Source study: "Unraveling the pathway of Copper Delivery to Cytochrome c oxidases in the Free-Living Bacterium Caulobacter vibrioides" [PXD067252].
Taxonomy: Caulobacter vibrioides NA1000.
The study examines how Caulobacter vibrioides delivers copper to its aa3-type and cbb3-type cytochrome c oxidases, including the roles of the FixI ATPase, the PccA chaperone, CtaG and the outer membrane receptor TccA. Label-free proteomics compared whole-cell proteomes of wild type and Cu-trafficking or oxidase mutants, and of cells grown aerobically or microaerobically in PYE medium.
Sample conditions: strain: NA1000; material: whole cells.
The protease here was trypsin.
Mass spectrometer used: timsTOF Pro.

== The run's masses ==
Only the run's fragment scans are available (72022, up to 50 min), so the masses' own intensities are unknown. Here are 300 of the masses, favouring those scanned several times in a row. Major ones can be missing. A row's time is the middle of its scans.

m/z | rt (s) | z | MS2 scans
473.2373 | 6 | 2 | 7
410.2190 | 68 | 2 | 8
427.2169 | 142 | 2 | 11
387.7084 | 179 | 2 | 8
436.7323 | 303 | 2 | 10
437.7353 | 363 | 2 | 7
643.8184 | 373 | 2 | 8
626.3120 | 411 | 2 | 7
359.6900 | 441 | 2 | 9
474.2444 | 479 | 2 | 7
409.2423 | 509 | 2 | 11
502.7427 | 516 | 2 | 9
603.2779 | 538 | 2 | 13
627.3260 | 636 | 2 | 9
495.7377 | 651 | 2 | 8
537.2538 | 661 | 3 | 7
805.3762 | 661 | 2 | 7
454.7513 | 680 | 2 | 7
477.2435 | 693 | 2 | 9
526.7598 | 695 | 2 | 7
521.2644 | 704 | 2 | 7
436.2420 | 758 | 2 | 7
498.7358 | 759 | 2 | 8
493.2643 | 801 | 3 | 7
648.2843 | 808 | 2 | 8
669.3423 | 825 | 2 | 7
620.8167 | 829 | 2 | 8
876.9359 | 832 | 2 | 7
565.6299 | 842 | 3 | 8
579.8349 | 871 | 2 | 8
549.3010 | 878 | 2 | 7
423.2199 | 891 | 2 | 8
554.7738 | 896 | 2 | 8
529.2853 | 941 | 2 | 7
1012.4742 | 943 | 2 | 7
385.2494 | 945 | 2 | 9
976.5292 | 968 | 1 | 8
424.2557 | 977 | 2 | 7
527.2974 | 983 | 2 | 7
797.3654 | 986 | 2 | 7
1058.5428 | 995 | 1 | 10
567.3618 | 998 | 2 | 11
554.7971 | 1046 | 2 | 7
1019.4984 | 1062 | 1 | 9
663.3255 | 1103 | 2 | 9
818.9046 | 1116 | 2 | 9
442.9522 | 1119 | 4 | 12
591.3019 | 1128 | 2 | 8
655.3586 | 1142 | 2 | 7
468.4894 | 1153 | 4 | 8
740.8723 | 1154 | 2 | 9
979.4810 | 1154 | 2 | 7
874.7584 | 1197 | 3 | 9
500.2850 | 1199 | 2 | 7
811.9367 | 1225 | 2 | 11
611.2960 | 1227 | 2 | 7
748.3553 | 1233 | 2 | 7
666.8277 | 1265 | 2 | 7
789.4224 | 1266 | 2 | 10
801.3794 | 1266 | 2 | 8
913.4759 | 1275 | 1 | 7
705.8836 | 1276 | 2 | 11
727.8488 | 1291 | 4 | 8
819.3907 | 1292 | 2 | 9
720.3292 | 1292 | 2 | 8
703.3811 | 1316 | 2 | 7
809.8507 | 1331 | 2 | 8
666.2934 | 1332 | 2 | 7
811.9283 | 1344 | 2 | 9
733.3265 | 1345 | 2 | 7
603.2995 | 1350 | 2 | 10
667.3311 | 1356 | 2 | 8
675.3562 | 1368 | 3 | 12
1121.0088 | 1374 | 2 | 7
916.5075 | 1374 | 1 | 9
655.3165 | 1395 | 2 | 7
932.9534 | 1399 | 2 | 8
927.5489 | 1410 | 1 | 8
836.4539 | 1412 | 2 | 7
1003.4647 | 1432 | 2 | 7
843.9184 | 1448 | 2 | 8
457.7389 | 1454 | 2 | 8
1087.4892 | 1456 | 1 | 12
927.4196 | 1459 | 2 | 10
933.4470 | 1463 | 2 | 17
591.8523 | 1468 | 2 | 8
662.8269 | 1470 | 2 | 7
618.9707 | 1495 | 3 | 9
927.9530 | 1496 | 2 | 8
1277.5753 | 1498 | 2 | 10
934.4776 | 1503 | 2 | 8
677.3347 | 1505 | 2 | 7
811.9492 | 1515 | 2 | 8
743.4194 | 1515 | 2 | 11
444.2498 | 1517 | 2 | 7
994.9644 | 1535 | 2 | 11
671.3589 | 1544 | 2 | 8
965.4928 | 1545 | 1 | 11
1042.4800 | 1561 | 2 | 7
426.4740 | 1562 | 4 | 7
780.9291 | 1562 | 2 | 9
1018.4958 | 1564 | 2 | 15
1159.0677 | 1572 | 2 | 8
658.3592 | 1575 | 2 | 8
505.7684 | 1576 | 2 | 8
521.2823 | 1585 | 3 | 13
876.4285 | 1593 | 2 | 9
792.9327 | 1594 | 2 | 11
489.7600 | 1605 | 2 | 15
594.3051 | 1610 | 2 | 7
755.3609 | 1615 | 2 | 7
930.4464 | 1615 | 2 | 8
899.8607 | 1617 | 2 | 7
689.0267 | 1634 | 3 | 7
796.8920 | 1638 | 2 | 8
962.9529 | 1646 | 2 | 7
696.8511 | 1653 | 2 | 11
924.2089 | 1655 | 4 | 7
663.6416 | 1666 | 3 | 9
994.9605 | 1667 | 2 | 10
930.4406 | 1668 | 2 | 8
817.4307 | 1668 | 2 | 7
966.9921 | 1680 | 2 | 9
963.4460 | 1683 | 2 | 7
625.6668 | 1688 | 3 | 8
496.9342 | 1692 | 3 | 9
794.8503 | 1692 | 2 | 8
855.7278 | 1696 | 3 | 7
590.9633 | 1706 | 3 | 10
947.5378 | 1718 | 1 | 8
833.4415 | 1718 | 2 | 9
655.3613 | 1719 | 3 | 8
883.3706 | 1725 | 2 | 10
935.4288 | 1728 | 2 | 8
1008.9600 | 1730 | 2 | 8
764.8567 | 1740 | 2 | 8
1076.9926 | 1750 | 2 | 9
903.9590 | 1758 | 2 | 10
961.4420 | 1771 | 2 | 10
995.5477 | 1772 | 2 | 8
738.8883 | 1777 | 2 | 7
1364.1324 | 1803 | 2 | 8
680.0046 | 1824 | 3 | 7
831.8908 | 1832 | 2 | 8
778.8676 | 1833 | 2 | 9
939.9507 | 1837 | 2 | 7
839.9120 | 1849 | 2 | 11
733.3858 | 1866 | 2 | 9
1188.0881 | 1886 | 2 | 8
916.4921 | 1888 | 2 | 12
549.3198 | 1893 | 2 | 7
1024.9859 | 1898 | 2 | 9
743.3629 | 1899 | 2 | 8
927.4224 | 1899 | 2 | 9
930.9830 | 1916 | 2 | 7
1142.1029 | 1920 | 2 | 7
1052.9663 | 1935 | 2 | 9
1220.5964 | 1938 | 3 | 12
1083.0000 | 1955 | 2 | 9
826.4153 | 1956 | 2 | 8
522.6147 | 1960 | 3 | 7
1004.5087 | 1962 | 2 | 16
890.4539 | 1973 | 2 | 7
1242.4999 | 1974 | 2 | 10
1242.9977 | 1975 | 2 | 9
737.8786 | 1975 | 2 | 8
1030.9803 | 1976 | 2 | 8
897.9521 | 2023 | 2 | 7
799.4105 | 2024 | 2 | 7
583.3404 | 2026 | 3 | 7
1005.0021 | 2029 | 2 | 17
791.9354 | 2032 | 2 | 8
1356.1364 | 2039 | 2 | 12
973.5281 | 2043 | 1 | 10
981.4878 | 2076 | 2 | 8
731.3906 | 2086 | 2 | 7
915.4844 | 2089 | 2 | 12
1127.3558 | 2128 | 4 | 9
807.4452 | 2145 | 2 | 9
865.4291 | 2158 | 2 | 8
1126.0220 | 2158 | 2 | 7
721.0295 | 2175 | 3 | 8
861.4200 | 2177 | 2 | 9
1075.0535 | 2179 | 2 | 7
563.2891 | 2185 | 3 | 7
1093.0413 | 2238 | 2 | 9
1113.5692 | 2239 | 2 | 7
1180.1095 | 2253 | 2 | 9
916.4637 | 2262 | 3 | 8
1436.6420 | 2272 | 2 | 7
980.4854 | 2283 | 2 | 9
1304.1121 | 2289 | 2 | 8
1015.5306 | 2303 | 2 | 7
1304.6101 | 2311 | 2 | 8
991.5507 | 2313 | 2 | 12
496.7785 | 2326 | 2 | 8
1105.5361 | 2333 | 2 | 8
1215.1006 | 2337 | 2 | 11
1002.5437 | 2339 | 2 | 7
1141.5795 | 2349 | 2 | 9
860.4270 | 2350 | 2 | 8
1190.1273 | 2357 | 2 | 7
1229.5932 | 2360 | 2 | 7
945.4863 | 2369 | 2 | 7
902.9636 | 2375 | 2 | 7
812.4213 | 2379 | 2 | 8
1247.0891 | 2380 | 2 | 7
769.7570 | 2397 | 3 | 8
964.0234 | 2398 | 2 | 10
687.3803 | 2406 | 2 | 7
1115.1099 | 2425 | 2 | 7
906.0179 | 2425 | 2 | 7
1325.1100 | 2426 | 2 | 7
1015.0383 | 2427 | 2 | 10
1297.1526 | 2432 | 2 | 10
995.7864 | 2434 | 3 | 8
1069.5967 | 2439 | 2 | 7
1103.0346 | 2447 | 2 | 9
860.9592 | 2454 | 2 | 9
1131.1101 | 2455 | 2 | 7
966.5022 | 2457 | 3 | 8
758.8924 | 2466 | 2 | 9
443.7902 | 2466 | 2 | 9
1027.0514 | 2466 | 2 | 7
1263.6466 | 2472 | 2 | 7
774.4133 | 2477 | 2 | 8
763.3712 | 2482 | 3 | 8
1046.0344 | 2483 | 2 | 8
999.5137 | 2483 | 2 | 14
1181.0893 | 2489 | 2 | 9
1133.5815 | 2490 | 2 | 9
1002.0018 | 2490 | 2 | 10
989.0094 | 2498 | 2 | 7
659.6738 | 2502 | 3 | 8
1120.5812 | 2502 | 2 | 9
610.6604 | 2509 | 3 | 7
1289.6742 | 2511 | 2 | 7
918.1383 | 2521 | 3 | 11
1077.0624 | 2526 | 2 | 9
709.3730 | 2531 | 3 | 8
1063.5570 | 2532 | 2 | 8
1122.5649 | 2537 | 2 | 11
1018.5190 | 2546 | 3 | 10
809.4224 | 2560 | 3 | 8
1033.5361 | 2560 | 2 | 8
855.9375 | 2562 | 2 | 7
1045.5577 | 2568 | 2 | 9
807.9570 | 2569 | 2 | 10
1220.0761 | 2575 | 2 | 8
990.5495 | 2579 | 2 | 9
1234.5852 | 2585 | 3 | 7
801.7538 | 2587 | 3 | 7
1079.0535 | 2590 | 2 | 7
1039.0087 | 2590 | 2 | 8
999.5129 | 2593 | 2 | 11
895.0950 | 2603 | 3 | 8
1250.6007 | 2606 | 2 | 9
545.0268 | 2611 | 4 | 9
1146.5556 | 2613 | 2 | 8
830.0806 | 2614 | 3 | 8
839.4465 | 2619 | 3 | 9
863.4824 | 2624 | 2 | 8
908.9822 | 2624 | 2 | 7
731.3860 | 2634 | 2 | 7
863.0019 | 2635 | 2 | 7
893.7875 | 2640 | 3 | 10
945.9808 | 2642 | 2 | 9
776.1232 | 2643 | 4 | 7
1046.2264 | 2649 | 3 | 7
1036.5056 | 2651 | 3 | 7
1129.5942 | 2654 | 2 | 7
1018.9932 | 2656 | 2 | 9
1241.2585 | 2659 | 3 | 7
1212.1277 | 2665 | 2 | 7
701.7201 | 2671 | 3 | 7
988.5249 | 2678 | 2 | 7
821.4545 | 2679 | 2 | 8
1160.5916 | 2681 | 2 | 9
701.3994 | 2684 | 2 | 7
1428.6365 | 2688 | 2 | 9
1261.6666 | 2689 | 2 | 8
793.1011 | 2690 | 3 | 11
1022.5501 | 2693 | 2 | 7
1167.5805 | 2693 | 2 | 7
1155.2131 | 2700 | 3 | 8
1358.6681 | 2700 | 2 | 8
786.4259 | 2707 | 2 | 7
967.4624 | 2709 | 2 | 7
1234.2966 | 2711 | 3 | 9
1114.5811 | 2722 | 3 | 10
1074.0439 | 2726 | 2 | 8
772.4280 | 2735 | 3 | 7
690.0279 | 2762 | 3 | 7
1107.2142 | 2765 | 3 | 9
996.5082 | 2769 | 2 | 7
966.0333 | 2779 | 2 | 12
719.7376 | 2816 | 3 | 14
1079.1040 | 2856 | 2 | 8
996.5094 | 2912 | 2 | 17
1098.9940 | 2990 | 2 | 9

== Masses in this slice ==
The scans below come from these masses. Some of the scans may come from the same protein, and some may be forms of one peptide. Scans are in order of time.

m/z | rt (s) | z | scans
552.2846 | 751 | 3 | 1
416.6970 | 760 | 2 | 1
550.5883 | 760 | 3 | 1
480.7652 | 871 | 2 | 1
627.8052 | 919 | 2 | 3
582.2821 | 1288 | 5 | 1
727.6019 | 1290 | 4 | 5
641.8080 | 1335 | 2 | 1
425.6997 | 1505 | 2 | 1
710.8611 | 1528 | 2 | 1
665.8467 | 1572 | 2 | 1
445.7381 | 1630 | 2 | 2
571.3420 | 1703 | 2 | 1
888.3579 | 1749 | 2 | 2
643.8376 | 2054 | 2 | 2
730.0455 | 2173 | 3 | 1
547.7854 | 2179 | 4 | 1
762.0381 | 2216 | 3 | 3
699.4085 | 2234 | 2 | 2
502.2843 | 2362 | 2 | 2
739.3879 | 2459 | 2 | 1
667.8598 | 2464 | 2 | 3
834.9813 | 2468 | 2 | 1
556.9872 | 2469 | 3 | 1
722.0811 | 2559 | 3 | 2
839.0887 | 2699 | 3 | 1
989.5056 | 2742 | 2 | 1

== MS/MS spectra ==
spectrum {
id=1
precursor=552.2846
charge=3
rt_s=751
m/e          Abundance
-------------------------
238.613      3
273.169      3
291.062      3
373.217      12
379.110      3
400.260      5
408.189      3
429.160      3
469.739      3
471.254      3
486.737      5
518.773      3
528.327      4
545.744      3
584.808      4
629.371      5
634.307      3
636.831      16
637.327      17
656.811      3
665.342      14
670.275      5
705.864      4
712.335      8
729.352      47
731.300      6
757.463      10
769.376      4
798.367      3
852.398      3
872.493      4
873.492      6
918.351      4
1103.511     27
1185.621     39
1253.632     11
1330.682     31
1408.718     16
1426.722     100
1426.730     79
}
Marked peaks:
y4+ 528.33
y5+ 629.37
y6+ 757.46
y7+ 872.49
y10+ 1185.62
y11++ 636.83
y12++ 665.34
y13+ 1426.73
y10-NH3++ 584.81
y13-H2O+ 1408.72
y14-H2O++ 769.38
internal PSED 429.16
y11++ isotope 637.33
Match: VEPGSPSEDKTQKPR
Certainty: high
Competing matches: none in contention

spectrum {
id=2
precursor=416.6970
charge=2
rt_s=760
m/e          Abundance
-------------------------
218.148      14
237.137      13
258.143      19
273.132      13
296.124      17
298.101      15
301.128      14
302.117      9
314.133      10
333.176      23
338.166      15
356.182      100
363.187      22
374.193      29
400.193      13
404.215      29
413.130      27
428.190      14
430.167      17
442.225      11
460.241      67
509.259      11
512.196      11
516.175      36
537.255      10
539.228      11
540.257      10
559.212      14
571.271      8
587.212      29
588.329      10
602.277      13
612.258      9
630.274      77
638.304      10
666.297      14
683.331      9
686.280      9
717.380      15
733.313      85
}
Marked peaks:
y2+ 218.15
y3+ 333.18
y4+ 404.22
y6+ 602.28
y7+ 733.31
b7+ 686.28
Match: VMS(-h2o)EADAK
Certainty: low
Competing matches: VMSE(-h2o)ADAK (very low)
Same sequence; the site is what is uncertain.

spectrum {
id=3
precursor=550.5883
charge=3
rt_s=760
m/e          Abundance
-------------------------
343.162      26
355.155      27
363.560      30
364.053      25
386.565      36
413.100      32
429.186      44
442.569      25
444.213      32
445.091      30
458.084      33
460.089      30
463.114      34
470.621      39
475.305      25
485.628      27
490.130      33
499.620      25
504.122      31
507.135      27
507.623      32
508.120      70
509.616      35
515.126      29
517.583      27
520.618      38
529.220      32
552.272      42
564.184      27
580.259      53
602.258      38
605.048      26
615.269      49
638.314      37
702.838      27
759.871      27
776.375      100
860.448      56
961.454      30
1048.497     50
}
Marked peaks: no ion series assigned
Match: no confident match

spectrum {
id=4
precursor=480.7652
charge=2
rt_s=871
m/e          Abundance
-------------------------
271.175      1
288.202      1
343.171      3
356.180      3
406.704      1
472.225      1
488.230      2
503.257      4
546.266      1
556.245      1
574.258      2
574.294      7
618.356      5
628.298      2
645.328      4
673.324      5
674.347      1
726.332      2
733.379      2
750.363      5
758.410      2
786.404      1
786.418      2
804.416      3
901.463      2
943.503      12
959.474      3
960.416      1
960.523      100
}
Marked peaks:
y2+ 288.20
y6+ 618.36
y7+ 733.38
y8+ 804.42
b3+ 343.17
b6+ 574.26
b7+ 673.32
b8+ 786.40
y2-NH3+ 271.18
b6-H2O+ 556.25
a7+ 645.33
a8+ 758.41
prec+ 960.52
Match: RADGSSVLR
Certainty: fairly high
Competing matches: none in contention

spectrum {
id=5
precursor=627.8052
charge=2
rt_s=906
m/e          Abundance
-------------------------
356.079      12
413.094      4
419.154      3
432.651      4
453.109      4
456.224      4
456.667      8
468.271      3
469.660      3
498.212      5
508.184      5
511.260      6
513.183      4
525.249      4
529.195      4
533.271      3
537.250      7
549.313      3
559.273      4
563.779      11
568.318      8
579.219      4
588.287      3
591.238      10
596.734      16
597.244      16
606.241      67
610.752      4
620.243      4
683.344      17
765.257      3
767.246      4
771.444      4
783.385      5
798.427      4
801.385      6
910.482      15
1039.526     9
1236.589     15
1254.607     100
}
Marked peaks:
y5+ 568.32
y6+ 683.34
y8+ 910.48
y9+ 1039.53
y10++ 563.78
y9-H2O++ 511.26
prec+ 1254.61
Match: GASENLDHQVGK
Certainty: fairly high
Competing matches: none in contention

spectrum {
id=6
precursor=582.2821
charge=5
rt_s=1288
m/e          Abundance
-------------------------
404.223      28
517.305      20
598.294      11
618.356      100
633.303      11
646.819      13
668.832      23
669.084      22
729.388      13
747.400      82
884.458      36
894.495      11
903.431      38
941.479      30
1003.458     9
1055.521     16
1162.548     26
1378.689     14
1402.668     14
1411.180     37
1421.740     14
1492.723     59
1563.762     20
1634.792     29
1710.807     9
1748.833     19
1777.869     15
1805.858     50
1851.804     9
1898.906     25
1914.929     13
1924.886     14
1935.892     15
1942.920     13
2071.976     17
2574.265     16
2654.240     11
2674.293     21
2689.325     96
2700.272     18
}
Marked peaks:
y4+ 404.22
y5+ 517.31
y6+ 618.36
y7+ 747.40
y8+ 884.46
y9+ 941.48
y10+ 1055.52
y26+ 2689.33
b16+ 1710.81
y7-H2O+ 729.39
b20-H2O++ 1003.46
Match: SMNNVGRPTRPEAANDAANGHETLTGAR
Certainty: fairly high
Competing matches: none in contention

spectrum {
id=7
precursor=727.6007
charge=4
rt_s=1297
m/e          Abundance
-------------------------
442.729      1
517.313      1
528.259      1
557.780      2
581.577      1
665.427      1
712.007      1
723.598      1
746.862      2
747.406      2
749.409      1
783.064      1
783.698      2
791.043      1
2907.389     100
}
Marked peaks:
y5+ 517.31
y7+ 747.41
y8++ 442.73
y10++ 528.26
prec+ 2907.39
Match: SMNNVGRPTRPEAANDAANGHETLTGAR
Certainty: low
Competing matches: none in contention

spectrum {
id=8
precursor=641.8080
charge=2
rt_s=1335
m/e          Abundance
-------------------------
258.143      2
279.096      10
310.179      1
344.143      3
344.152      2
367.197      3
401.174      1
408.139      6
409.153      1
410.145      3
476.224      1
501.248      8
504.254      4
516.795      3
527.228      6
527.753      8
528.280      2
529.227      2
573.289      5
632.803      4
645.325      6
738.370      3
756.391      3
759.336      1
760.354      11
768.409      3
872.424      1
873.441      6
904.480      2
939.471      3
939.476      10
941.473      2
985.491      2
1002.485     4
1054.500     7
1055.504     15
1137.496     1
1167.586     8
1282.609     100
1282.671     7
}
Marked peaks:
y2+ 310.18
y3+ 367.20
y4+ 527.23
y6+ 768.41
y8+ 939.47
y9+ 1054.50
y9++ 527.75
y10+ 1167.59
b3+ 344.14
b7+ 756.39
prec-H2O++ 632.80
prec+ 1282.61
Match: DLDGNKLC(cam)GYK
Certainty: high
Competing matches: none in contention

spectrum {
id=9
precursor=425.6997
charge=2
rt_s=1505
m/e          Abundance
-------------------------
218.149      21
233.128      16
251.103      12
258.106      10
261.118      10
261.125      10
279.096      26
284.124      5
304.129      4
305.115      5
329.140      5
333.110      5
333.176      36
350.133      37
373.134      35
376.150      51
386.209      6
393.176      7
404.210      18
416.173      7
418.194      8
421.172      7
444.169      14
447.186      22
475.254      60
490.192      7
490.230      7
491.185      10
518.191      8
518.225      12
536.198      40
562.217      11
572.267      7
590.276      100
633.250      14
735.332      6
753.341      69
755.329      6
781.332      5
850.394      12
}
Marked peaks:
y2+ 218.15
y3+ 333.18
y4+ 404.21
b4+ 447.19
b5+ 518.23
b6+ 633.25
y4-H2O+ 386.21
a5+ 490.23
prec+ 850.39
Match: VMSEADAK
Certainty: fairly high
Competing matches: none in contention

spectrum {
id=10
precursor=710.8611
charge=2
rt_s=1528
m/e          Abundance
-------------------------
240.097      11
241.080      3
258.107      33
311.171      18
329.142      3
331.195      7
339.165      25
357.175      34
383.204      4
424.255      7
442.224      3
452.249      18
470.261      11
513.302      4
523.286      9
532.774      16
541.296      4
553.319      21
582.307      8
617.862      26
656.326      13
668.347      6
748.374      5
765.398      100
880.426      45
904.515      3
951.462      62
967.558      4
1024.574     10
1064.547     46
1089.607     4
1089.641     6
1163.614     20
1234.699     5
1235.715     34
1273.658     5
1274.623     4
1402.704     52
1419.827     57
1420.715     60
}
Marked peaks:
y4+ 553.32
y5+ 668.35
y6+ 765.40
y6++ 383.20
y7+ 880.43
y8+ 951.46
y9+ 1064.55
y9++ 532.77
y10+ 1163.61
y10++ 582.31
b2+ 258.11
b3+ 357.18
b4+ 470.26
b5+ 541.30
b6+ 656.33
y6-NH3+ 748.37
y11-H2O+ 1273.66
b2-H2O+ 240.10
b2-NH3+ 241.08
b3-H2O+ 339.17
b4-H2O+ 452.25
b5-H2O+ 523.29
a5+ 513.30
prec+ 1420.72
Match: EQVLADPDQLHR
Certainty: high
Competing matches: none in contention
Probably mixed in: GKPLGPIQQVAPSK (2+), giving y3+ 331.20, y9+ 967.56, y10+ 1024.57, b11+ 1089.64

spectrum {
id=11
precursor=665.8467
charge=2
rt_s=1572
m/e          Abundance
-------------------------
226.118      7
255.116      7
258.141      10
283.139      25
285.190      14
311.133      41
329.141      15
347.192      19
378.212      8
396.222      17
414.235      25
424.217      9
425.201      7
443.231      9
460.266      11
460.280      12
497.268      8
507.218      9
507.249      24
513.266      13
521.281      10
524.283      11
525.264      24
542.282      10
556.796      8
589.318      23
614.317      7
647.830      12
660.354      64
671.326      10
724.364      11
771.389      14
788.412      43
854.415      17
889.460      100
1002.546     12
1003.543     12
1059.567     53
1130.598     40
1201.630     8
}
Marked peaks:
y3+ 347.19
y4+ 460.28
y5+ 589.32
y6+ 660.35
y7+ 788.41
y8+ 889.46
y9+ 1002.55
y10+ 1059.57
y11+ 1130.60
y12+ 1201.63
b4+ 329.14
b7+ 671.33
y2-H2O+ 258.14
y7-NH3+ 771.39
y10-H2O++ 521.28
y11-H2O++ 556.80
b4-H2O+ 311.13
b5-H2O+ 424.22
b6-H2O+ 525.26
b8-H2O+ 724.36
internal LTQA 414.24
y9+ isotope 1003.54
Match: EAAGLTQAELAEK
Certainty: high
Competing matches: none in contention

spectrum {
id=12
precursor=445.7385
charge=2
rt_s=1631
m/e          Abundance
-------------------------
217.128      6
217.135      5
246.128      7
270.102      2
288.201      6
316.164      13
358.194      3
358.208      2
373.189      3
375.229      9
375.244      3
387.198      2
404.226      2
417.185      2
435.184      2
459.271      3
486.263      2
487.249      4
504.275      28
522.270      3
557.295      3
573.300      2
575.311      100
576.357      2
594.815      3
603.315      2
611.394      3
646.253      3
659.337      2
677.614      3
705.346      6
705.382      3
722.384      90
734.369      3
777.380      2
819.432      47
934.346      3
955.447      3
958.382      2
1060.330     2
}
Marked peaks:
y2+ 288.20
y3+ 375.23
y4+ 504.28
y5+ 575.31
y6+ 722.38
y7+ 819.43
b3+ 316.16
b4+ 387.20
y3-NH3+ 358.21
y4-H2O+ 486.26
y4-NH3+ 487.25
y5-H2O+ 557.30
y6-NH3+ 705.35
internal FAES 435.18
Match: APFAESLR
Certainty: high
Competing matches: none in contention

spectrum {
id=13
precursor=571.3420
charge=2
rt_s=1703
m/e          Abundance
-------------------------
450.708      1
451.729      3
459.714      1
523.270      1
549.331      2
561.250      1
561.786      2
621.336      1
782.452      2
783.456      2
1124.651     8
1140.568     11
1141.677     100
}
Marked peaks:
b9+ 783.46
prec+ 1141.68
Match: RGGTGLGLAIAR
Certainty: low
Competing matches: none in contention

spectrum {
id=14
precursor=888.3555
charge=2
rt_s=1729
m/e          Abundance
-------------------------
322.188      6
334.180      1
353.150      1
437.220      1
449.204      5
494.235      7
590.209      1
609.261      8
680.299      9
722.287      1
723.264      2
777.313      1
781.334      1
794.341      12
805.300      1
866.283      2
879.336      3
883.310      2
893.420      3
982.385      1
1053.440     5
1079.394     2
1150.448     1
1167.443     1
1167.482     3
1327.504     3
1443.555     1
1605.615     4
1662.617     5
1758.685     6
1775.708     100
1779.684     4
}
Marked peaks: no ion series assigned
Match: unknown

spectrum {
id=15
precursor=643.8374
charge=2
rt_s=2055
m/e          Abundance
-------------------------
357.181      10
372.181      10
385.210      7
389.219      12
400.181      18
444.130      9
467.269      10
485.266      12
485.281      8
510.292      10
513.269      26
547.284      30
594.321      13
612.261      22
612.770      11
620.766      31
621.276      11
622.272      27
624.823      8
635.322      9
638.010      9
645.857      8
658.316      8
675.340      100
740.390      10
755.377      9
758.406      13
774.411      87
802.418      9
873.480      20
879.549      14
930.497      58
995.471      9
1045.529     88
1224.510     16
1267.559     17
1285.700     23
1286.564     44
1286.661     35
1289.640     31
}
Marked peaks:
y3+ 389.22
y5+ 547.28
y6+ 675.34
y7+ 774.41
y8+ 873.48
y9+ 930.50
y10+ 1045.53
b4+ 357.18
b6+ 513.27
b8+ 740.39
y3-NH3+ 372.18
y6-NH3+ 658.32
b7-H2O+ 594.32
prec-NH3++ 635.32
internal LDGV 385.21
Match: GALDGVVQSAVDR
Certainty: high
Competing matches: none in contention

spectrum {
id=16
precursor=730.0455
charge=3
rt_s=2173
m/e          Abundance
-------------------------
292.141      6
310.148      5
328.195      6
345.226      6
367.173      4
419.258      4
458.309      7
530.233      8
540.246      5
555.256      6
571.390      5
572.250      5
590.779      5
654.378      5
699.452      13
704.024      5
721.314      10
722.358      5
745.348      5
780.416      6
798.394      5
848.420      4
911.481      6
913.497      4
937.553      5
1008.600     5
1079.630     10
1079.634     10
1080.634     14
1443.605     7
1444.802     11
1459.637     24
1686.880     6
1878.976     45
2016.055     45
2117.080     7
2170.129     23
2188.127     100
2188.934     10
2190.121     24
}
Marked peaks:
y3+ 345.23
y4+ 458.31
y5+ 571.39
y6+ 699.45
y8+ 937.55
y9+ 1008.60
y10+ 1079.63
y12++ 654.38
y13+ 1444.80
y14++ 780.42
y16++ 911.48
y17+ 1878.98
y18+ 2016.06
y19+ 2117.08
b3+ 310.15
b4+ 367.17
b5+ 530.23
b10++ 555.26
b11++ 590.78
b14++ 745.35
y3-NH3+ 328.20
b3-H2O+ 292.14
prec+ 2188.13
Match: ATHGYVDHVEAATHQLLIGR
Certainty: high
Competing matches: none in contention

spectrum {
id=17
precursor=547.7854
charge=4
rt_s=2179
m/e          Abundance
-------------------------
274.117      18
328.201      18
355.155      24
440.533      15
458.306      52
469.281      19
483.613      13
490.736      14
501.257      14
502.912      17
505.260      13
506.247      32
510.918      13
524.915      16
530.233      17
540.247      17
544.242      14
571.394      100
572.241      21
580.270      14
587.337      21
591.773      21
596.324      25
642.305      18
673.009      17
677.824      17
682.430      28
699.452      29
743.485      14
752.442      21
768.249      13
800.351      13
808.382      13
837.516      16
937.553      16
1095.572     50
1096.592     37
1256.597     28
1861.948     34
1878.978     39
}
Same neutral mass as scan 16, at another charge and at about the same time. Shared peaks include scan 16's b5+, y4+, y5+, y6+, y8+ and y17+.
Marked peaks:
y4+ 458.31
y5+ 571.39
y6+ 699.45
y8+ 937.55
y8++ 469.28
y17+ 1878.98
b5+ 530.23
b9++ 490.74
y3-NH3+ 328.20
y6-NH3+ 682.43
y11-NH3++ 596.32
y17-NH3+ 1861.95
Match: ATHGYVDHVEAATHQLLIGR
Certainty: fairly high
Competing matches: none in contention

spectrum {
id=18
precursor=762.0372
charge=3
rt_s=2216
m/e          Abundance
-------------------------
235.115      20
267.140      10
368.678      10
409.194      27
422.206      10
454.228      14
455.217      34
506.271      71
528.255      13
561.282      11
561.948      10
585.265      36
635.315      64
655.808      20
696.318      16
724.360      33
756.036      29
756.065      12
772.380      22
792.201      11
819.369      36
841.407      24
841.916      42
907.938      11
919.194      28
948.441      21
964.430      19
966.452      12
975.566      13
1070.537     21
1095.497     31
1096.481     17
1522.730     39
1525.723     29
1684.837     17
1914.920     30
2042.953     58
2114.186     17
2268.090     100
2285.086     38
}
Marked peaks:
y4+ 506.27
y5+ 635.32
y6+ 772.38
y7++ 422.21
y10+ 1070.54
y13++ 724.36
y15++ 841.41
y18+ 2042.95
b4-H2O+ 454.23
b4-NH3+ 455.22
b5-H2O+ 585.27
b12-H2O++ 655.81
prec-H2O+++ 756.04
y15++ isotope 841.92
Match: QIETMPHVMFGGLAHEPAYR
Certainty: fairly high
Competing matches: none in contention

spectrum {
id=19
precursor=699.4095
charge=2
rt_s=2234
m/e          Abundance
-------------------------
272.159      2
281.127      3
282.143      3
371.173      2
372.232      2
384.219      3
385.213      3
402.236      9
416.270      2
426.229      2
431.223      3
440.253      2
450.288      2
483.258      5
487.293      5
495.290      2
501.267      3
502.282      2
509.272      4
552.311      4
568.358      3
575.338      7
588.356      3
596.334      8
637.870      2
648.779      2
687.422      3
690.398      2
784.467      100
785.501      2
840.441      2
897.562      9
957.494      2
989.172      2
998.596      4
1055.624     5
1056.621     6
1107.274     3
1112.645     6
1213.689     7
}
Marked peaks:
y5+ 487.29
y7+ 687.42
y8+ 784.47
y9+ 897.56
y10+ 998.60
y11+ 1055.62
y12+ 1112.65
y13+ 1213.69
b6+ 501.27
y8-NH3++ 384.22
b6-H2O+ 483.26
b7-H2O+ 596.33
prec-H2O++ 690.40
internal LTG 272.16
internal PLSAA 440.25
Match: ALTGGTLPLSAAVAR
Certainty: high
Competing matches: none in contention

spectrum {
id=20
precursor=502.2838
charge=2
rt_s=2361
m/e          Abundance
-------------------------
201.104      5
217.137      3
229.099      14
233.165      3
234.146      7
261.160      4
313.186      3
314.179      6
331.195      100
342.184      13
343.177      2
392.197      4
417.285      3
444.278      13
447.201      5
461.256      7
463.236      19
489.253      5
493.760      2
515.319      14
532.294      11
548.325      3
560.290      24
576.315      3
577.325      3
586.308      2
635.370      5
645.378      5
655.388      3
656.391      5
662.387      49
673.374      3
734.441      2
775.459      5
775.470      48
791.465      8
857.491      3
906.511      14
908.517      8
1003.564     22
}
Marked peaks:
y2+ 234.15
y3+ 331.20
y4+ 444.28
y5+ 515.32
y6+ 662.39
y7+ 775.47
y8+ 906.51
b2+ 229.10
b3+ 342.18
b4+ 489.25
b5+ 560.29
b6+ 673.37
y3-H2O+ 313.19
a2+ 201.10
a4+ 461.26
a5+ 532.29
a6+ 645.38
prec+ 1003.56
internal IF-CO 233.17
internal IF 261.16
internal MIFA 463.24
Match: PMIFAIPSK
Certainty: high
Competing matches: none in contention

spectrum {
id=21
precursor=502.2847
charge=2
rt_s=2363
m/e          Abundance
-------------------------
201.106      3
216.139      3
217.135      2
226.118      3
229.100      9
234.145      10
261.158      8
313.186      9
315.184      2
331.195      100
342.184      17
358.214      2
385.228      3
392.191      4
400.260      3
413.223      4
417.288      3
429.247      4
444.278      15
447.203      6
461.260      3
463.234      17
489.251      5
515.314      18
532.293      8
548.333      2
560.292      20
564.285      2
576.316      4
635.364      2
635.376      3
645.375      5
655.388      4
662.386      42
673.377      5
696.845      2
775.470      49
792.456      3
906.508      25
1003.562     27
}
The same precursor as scan 20 and at about the same time. Recurring here: that scan's b6+, y2+, y3+, y4+, y5+, y6+, y7+ and y8+.
Marked peaks:
y2+ 234.15
y3+ 331.20
y4+ 444.28
y5+ 515.31
y6+ 662.39
y7+ 775.47
y8+ 906.51
b2+ 229.10
b3+ 342.18
b4+ 489.25
b5+ 560.29
b6+ 673.38
y3-H2O+ 313.19
a2+ 201.11
a4+ 461.26
a5+ 532.29
a6+ 645.38
prec+ 1003.56
internal IF 261.16
internal FAIP 429.25
internal MIFA 463.23
Match: PMIFAIPSK
Certainty: high
Competing matches: none in contention

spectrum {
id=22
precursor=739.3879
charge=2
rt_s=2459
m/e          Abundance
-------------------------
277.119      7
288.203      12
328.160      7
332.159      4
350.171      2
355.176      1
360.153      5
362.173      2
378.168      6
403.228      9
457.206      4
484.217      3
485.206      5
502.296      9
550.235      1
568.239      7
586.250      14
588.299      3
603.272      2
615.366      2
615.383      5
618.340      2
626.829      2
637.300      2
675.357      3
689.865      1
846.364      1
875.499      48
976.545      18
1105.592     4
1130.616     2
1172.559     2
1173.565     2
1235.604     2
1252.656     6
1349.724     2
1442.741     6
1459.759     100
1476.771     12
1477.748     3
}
Marked peaks:
y2+ 288.20
y3+ 403.23
y4+ 502.30
y5+ 615.38
y7+ 875.50
y8+ 976.55
y9+ 1105.59
y10+ 1252.66
y10++ 626.83
y11+ 1349.72
y11++ 675.36
b5+ 603.27
b3-H2O+ 355.18
b4-H2O+ 484.22
b4-NH3+ 485.21
b5-NH3+ 586.25
b7-NH3+ 846.36
b10-H2O+ 1172.56
internal FE 277.12
internal FET-H2O 360.15
internal TPY 362.17
internal FET 378.17
internal PYLVD 588.30
b10-H2O+ isotope 1173.57
Match: QPFETPYLVDLR
Certainty: high
Competing matches: none in contention

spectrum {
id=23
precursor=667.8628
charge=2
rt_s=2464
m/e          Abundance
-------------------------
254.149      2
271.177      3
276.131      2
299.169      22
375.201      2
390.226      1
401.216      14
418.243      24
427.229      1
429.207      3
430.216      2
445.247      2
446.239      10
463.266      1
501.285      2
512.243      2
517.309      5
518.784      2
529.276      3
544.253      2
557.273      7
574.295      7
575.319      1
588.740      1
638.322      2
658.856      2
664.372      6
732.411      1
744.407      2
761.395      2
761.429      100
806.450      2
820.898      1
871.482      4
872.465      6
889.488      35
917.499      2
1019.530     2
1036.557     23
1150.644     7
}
Marked peaks:
y4+ 418.24
y5+ 517.31
y6+ 664.37
y7+ 761.43
y8+ 889.49
y8++ 445.25
y9+ 1036.56
y9++ 518.78
y10++ 575.32
b3+ 299.17
b4+ 446.24
b5+ 574.30
b8+ 917.50
y4-NH3+ 401.22
y7-NH3+ 744.41
y8-H2O+ 871.48
y8-NH3+ 872.47
y9-NH3+ 1019.53
b4-NH3+ 429.21
b5-NH3+ 557.27
a3+ 271.18
prec-H2O++ 658.86
internal FQ 276.13
internal NLF 375.20
Match: ANLFQPFVGSVR
Certainty: high
Competing matches: none in contention

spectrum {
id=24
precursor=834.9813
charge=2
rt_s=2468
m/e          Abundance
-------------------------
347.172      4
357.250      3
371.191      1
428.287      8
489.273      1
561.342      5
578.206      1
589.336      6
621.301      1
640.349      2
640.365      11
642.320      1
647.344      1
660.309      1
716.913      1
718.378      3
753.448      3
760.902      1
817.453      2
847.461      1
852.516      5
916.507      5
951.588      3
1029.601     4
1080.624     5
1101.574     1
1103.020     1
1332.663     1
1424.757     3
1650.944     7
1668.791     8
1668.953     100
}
Marked peaks:
y3+ 357.25
y4+ 428.29
y6+ 640.37
y7+ 753.45
y8+ 852.52
y9+ 951.59
y10+ 1080.62
b5+ 589.34
b6+ 718.38
b7+ 817.45
b8+ 916.51
b9+ 1029.60
a5+ 561.34
prec+ 1668.95
internal FIEV 489.27
Match: KAEFIEVVLPDAPLK
Certainty: high
Competing matches: none in contention

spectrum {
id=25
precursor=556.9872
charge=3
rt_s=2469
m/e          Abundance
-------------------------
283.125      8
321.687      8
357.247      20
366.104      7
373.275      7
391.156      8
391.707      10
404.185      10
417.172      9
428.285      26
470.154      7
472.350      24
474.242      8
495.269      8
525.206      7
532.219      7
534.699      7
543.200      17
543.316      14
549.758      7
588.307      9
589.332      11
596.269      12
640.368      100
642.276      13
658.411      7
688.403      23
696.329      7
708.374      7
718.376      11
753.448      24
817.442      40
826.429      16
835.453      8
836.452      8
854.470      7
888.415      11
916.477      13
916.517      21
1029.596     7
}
The same neutral mass as scan 24, in a different charge state and at about the same time. The peaks in common include that scan's b6+, b7+, b8+, b9+, y3+, y4+, y6+ and y7+.
Marked peaks:
y3+ 357.25
y4+ 428.29
y5+ 543.32
y6+ 640.37
y7+ 753.45
b5+ 589.33
b6+ 718.38
b7+ 817.44
b8+ 916.52
b9+ 1029.60
Match: KAEFIEVVLPDAPLK
Certainty: high
Competing matches: none in contention

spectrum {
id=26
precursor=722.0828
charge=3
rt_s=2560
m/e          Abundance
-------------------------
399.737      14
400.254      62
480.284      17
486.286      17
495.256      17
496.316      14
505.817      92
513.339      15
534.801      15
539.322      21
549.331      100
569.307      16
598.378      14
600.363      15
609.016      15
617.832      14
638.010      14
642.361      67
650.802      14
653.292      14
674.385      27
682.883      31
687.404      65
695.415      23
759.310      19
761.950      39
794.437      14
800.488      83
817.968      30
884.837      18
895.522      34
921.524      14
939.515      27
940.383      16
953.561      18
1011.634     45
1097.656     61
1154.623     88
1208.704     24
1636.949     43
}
Marked peaks:
y4+ 400.25
y5+ 513.34
y6+ 600.36
y7+ 687.40
y8+ 800.49
y10++ 505.82
y11+ 1097.66
y11++ 549.33
y15++ 761.95
b6+ 642.36
b11+ 1154.62
b13++ 682.88
y5-NH3+ 496.32
b9-H2O+ 921.52
b11-NH3++ 569.31
b12-NH3++ 617.83
internal PALPT 480.28
Match: MKTPALPTVQSPLLSSLPGVK
Certainty: fairly high
Competing matches: none in contention

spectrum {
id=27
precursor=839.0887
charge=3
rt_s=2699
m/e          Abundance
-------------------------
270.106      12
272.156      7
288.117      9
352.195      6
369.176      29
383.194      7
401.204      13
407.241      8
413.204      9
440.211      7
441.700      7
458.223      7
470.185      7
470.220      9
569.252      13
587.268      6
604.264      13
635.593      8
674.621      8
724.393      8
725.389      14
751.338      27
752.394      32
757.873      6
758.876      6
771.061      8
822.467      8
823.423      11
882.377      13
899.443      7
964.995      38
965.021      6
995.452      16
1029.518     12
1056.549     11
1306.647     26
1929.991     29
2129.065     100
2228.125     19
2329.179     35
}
Marked peaks:
y5+ 604.26
y6+ 751.34
y7+ 882.38
y8+ 995.45
y13++ 757.87
y17++ 965.00
y18++ 1029.52
y19+ 2129.07
y20+ 2228.13
y21+ 2329.18
b3+ 288.12
b5+ 458.22
b6+ 587.27
b13+ 1306.65
y16-H2O++ 899.44
b3-H2O+ 270.11
b4-H2O+ 369.18
b5-H2O+ 440.21
b6-H2O+ 569.25
internal TIH 352.20
internal TVAE 401.20
Match: DATVAELSTIHAPTLIMFGQEDR
Certainty: high
Competing matches: none in contention

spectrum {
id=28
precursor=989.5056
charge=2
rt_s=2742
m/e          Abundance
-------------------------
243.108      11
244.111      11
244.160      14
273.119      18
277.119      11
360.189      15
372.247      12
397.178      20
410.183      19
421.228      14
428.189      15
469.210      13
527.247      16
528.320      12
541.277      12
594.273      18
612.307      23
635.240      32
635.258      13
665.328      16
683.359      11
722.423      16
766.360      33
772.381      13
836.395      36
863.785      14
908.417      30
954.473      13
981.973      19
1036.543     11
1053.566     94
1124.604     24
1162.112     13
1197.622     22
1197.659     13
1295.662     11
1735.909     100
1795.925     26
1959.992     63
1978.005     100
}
Marked peaks:
y9+ 1053.57
y10+ 1124.60
y16+ 1735.91
b2+ 243.11
b4+ 397.18
y9-NH3+ 1036.54
b7-NH3+ 766.36
b8-H2O+ 836.40
b9-NH3+ 908.42
prec+ 1978.01
internal PGSWL 541.28
Match: QNPGSWLAAPFYTLTSPK
Certainty: low
Competing matches: none in contention

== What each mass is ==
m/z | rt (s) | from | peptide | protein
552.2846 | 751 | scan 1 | VEPGSPSEDKTQKPR | cenK
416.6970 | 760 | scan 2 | VMS(-h2o)EADAK (site uncertain) | rpmI
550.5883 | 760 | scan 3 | not assigned | -
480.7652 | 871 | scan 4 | RADGSSVLR | cenK
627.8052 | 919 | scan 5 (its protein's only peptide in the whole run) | GASENLDHQVGK | trwB (rests on one peptide)
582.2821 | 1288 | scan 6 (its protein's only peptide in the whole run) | SMNNVGRPTRPEAANDAANGHETLTGAR | gcvPB (rests on one peptide)
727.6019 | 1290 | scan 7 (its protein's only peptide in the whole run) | SMNNVGRPTRPEAANDAANGHETLTGAR (uncertain) | gcvPB, if the peptide is right (rests on one peptide)
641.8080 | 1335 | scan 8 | DLDGNKLC(cam)GYK | Glyoxalase family protein (A0A0H3C5B2)
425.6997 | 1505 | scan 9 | VMSEADAK | rpmI
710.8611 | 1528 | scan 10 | EQVLADPDQLHR | cenK
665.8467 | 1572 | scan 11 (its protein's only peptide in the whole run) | EAAGLTQAELAEK | HipB-family transcriptional regulator (A0A0H3C9Z6) (rests on one peptide)
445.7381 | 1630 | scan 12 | APFAESLR | Heme chaperone-apocytochrome heme-lyase (A0A0H3CBM0)
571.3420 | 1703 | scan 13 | RGGTGLGLAIAR (uncertain) | cenK, if the peptide is right
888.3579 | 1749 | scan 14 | not assigned | -
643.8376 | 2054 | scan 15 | GALDGVVQSAVDR | Purine nucleoside phosphorylase (A0A0H3C4W1)
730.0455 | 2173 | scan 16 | ATHGYVDHVEAATHQLLIGR | Alpha/beta hydrolase family protein (A0A0H3CD12)
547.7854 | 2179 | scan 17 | ATHGYVDHVEAATHQLLIGR | Alpha/beta hydrolase family protein (A0A0H3CD12)
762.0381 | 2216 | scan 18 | QIETMPHVMFGGLAHEPAYR | bioA
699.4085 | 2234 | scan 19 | ALTGGTLPLSAAVAR | bioA
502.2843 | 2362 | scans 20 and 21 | PMIFAIPSK | hisG
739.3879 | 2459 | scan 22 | QPFETPYLVDLR | cenK
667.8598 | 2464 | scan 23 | ANLFQPFVGSVR | cenK
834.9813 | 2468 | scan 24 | KAEFIEVVLPDAPLK | cenK
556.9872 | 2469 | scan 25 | KAEFIEVVLPDAPLK | cenK
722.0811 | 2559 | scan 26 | MKTPALPTVQSPLLSSLPGVK | Purine nucleoside phosphorylase (A0A0H3C4W1)
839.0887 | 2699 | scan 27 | DATVAELSTIHAPTLIMFGQEDR | Alpha/beta hydrolase family protein (A0A0H3CCM8)
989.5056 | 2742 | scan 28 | QNPGSWLAAPFYTLTSPK (uncertain) | cenK, if the peptide is right

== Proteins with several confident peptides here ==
- Scans 1, 4, 10, 22, 23, 24 and 25: 6 peptides of histidine kinase (cenK, A0A0H3C509). These scans cover residues 2-16, 112-123, 156-170, 364-375, 406-414 and 428-439 of its 501 residues. Scans 13 and 28 may belong here too.
- Scans 15 and 26: 2 peptides of Purine nucleoside phosphorylase (CCNA_00523, A0A0H3C4W1). These scans cover residues 1-21 and 136-148 of its 261 residues.
- Scans 18 and 19: 2 peptides of Adenosylmethionine-8-amino-7-oxononanoate aminotransferase (bioA, A0A0H3C742). These scans cover residues 72-91 and 270-284 of its 420 residues.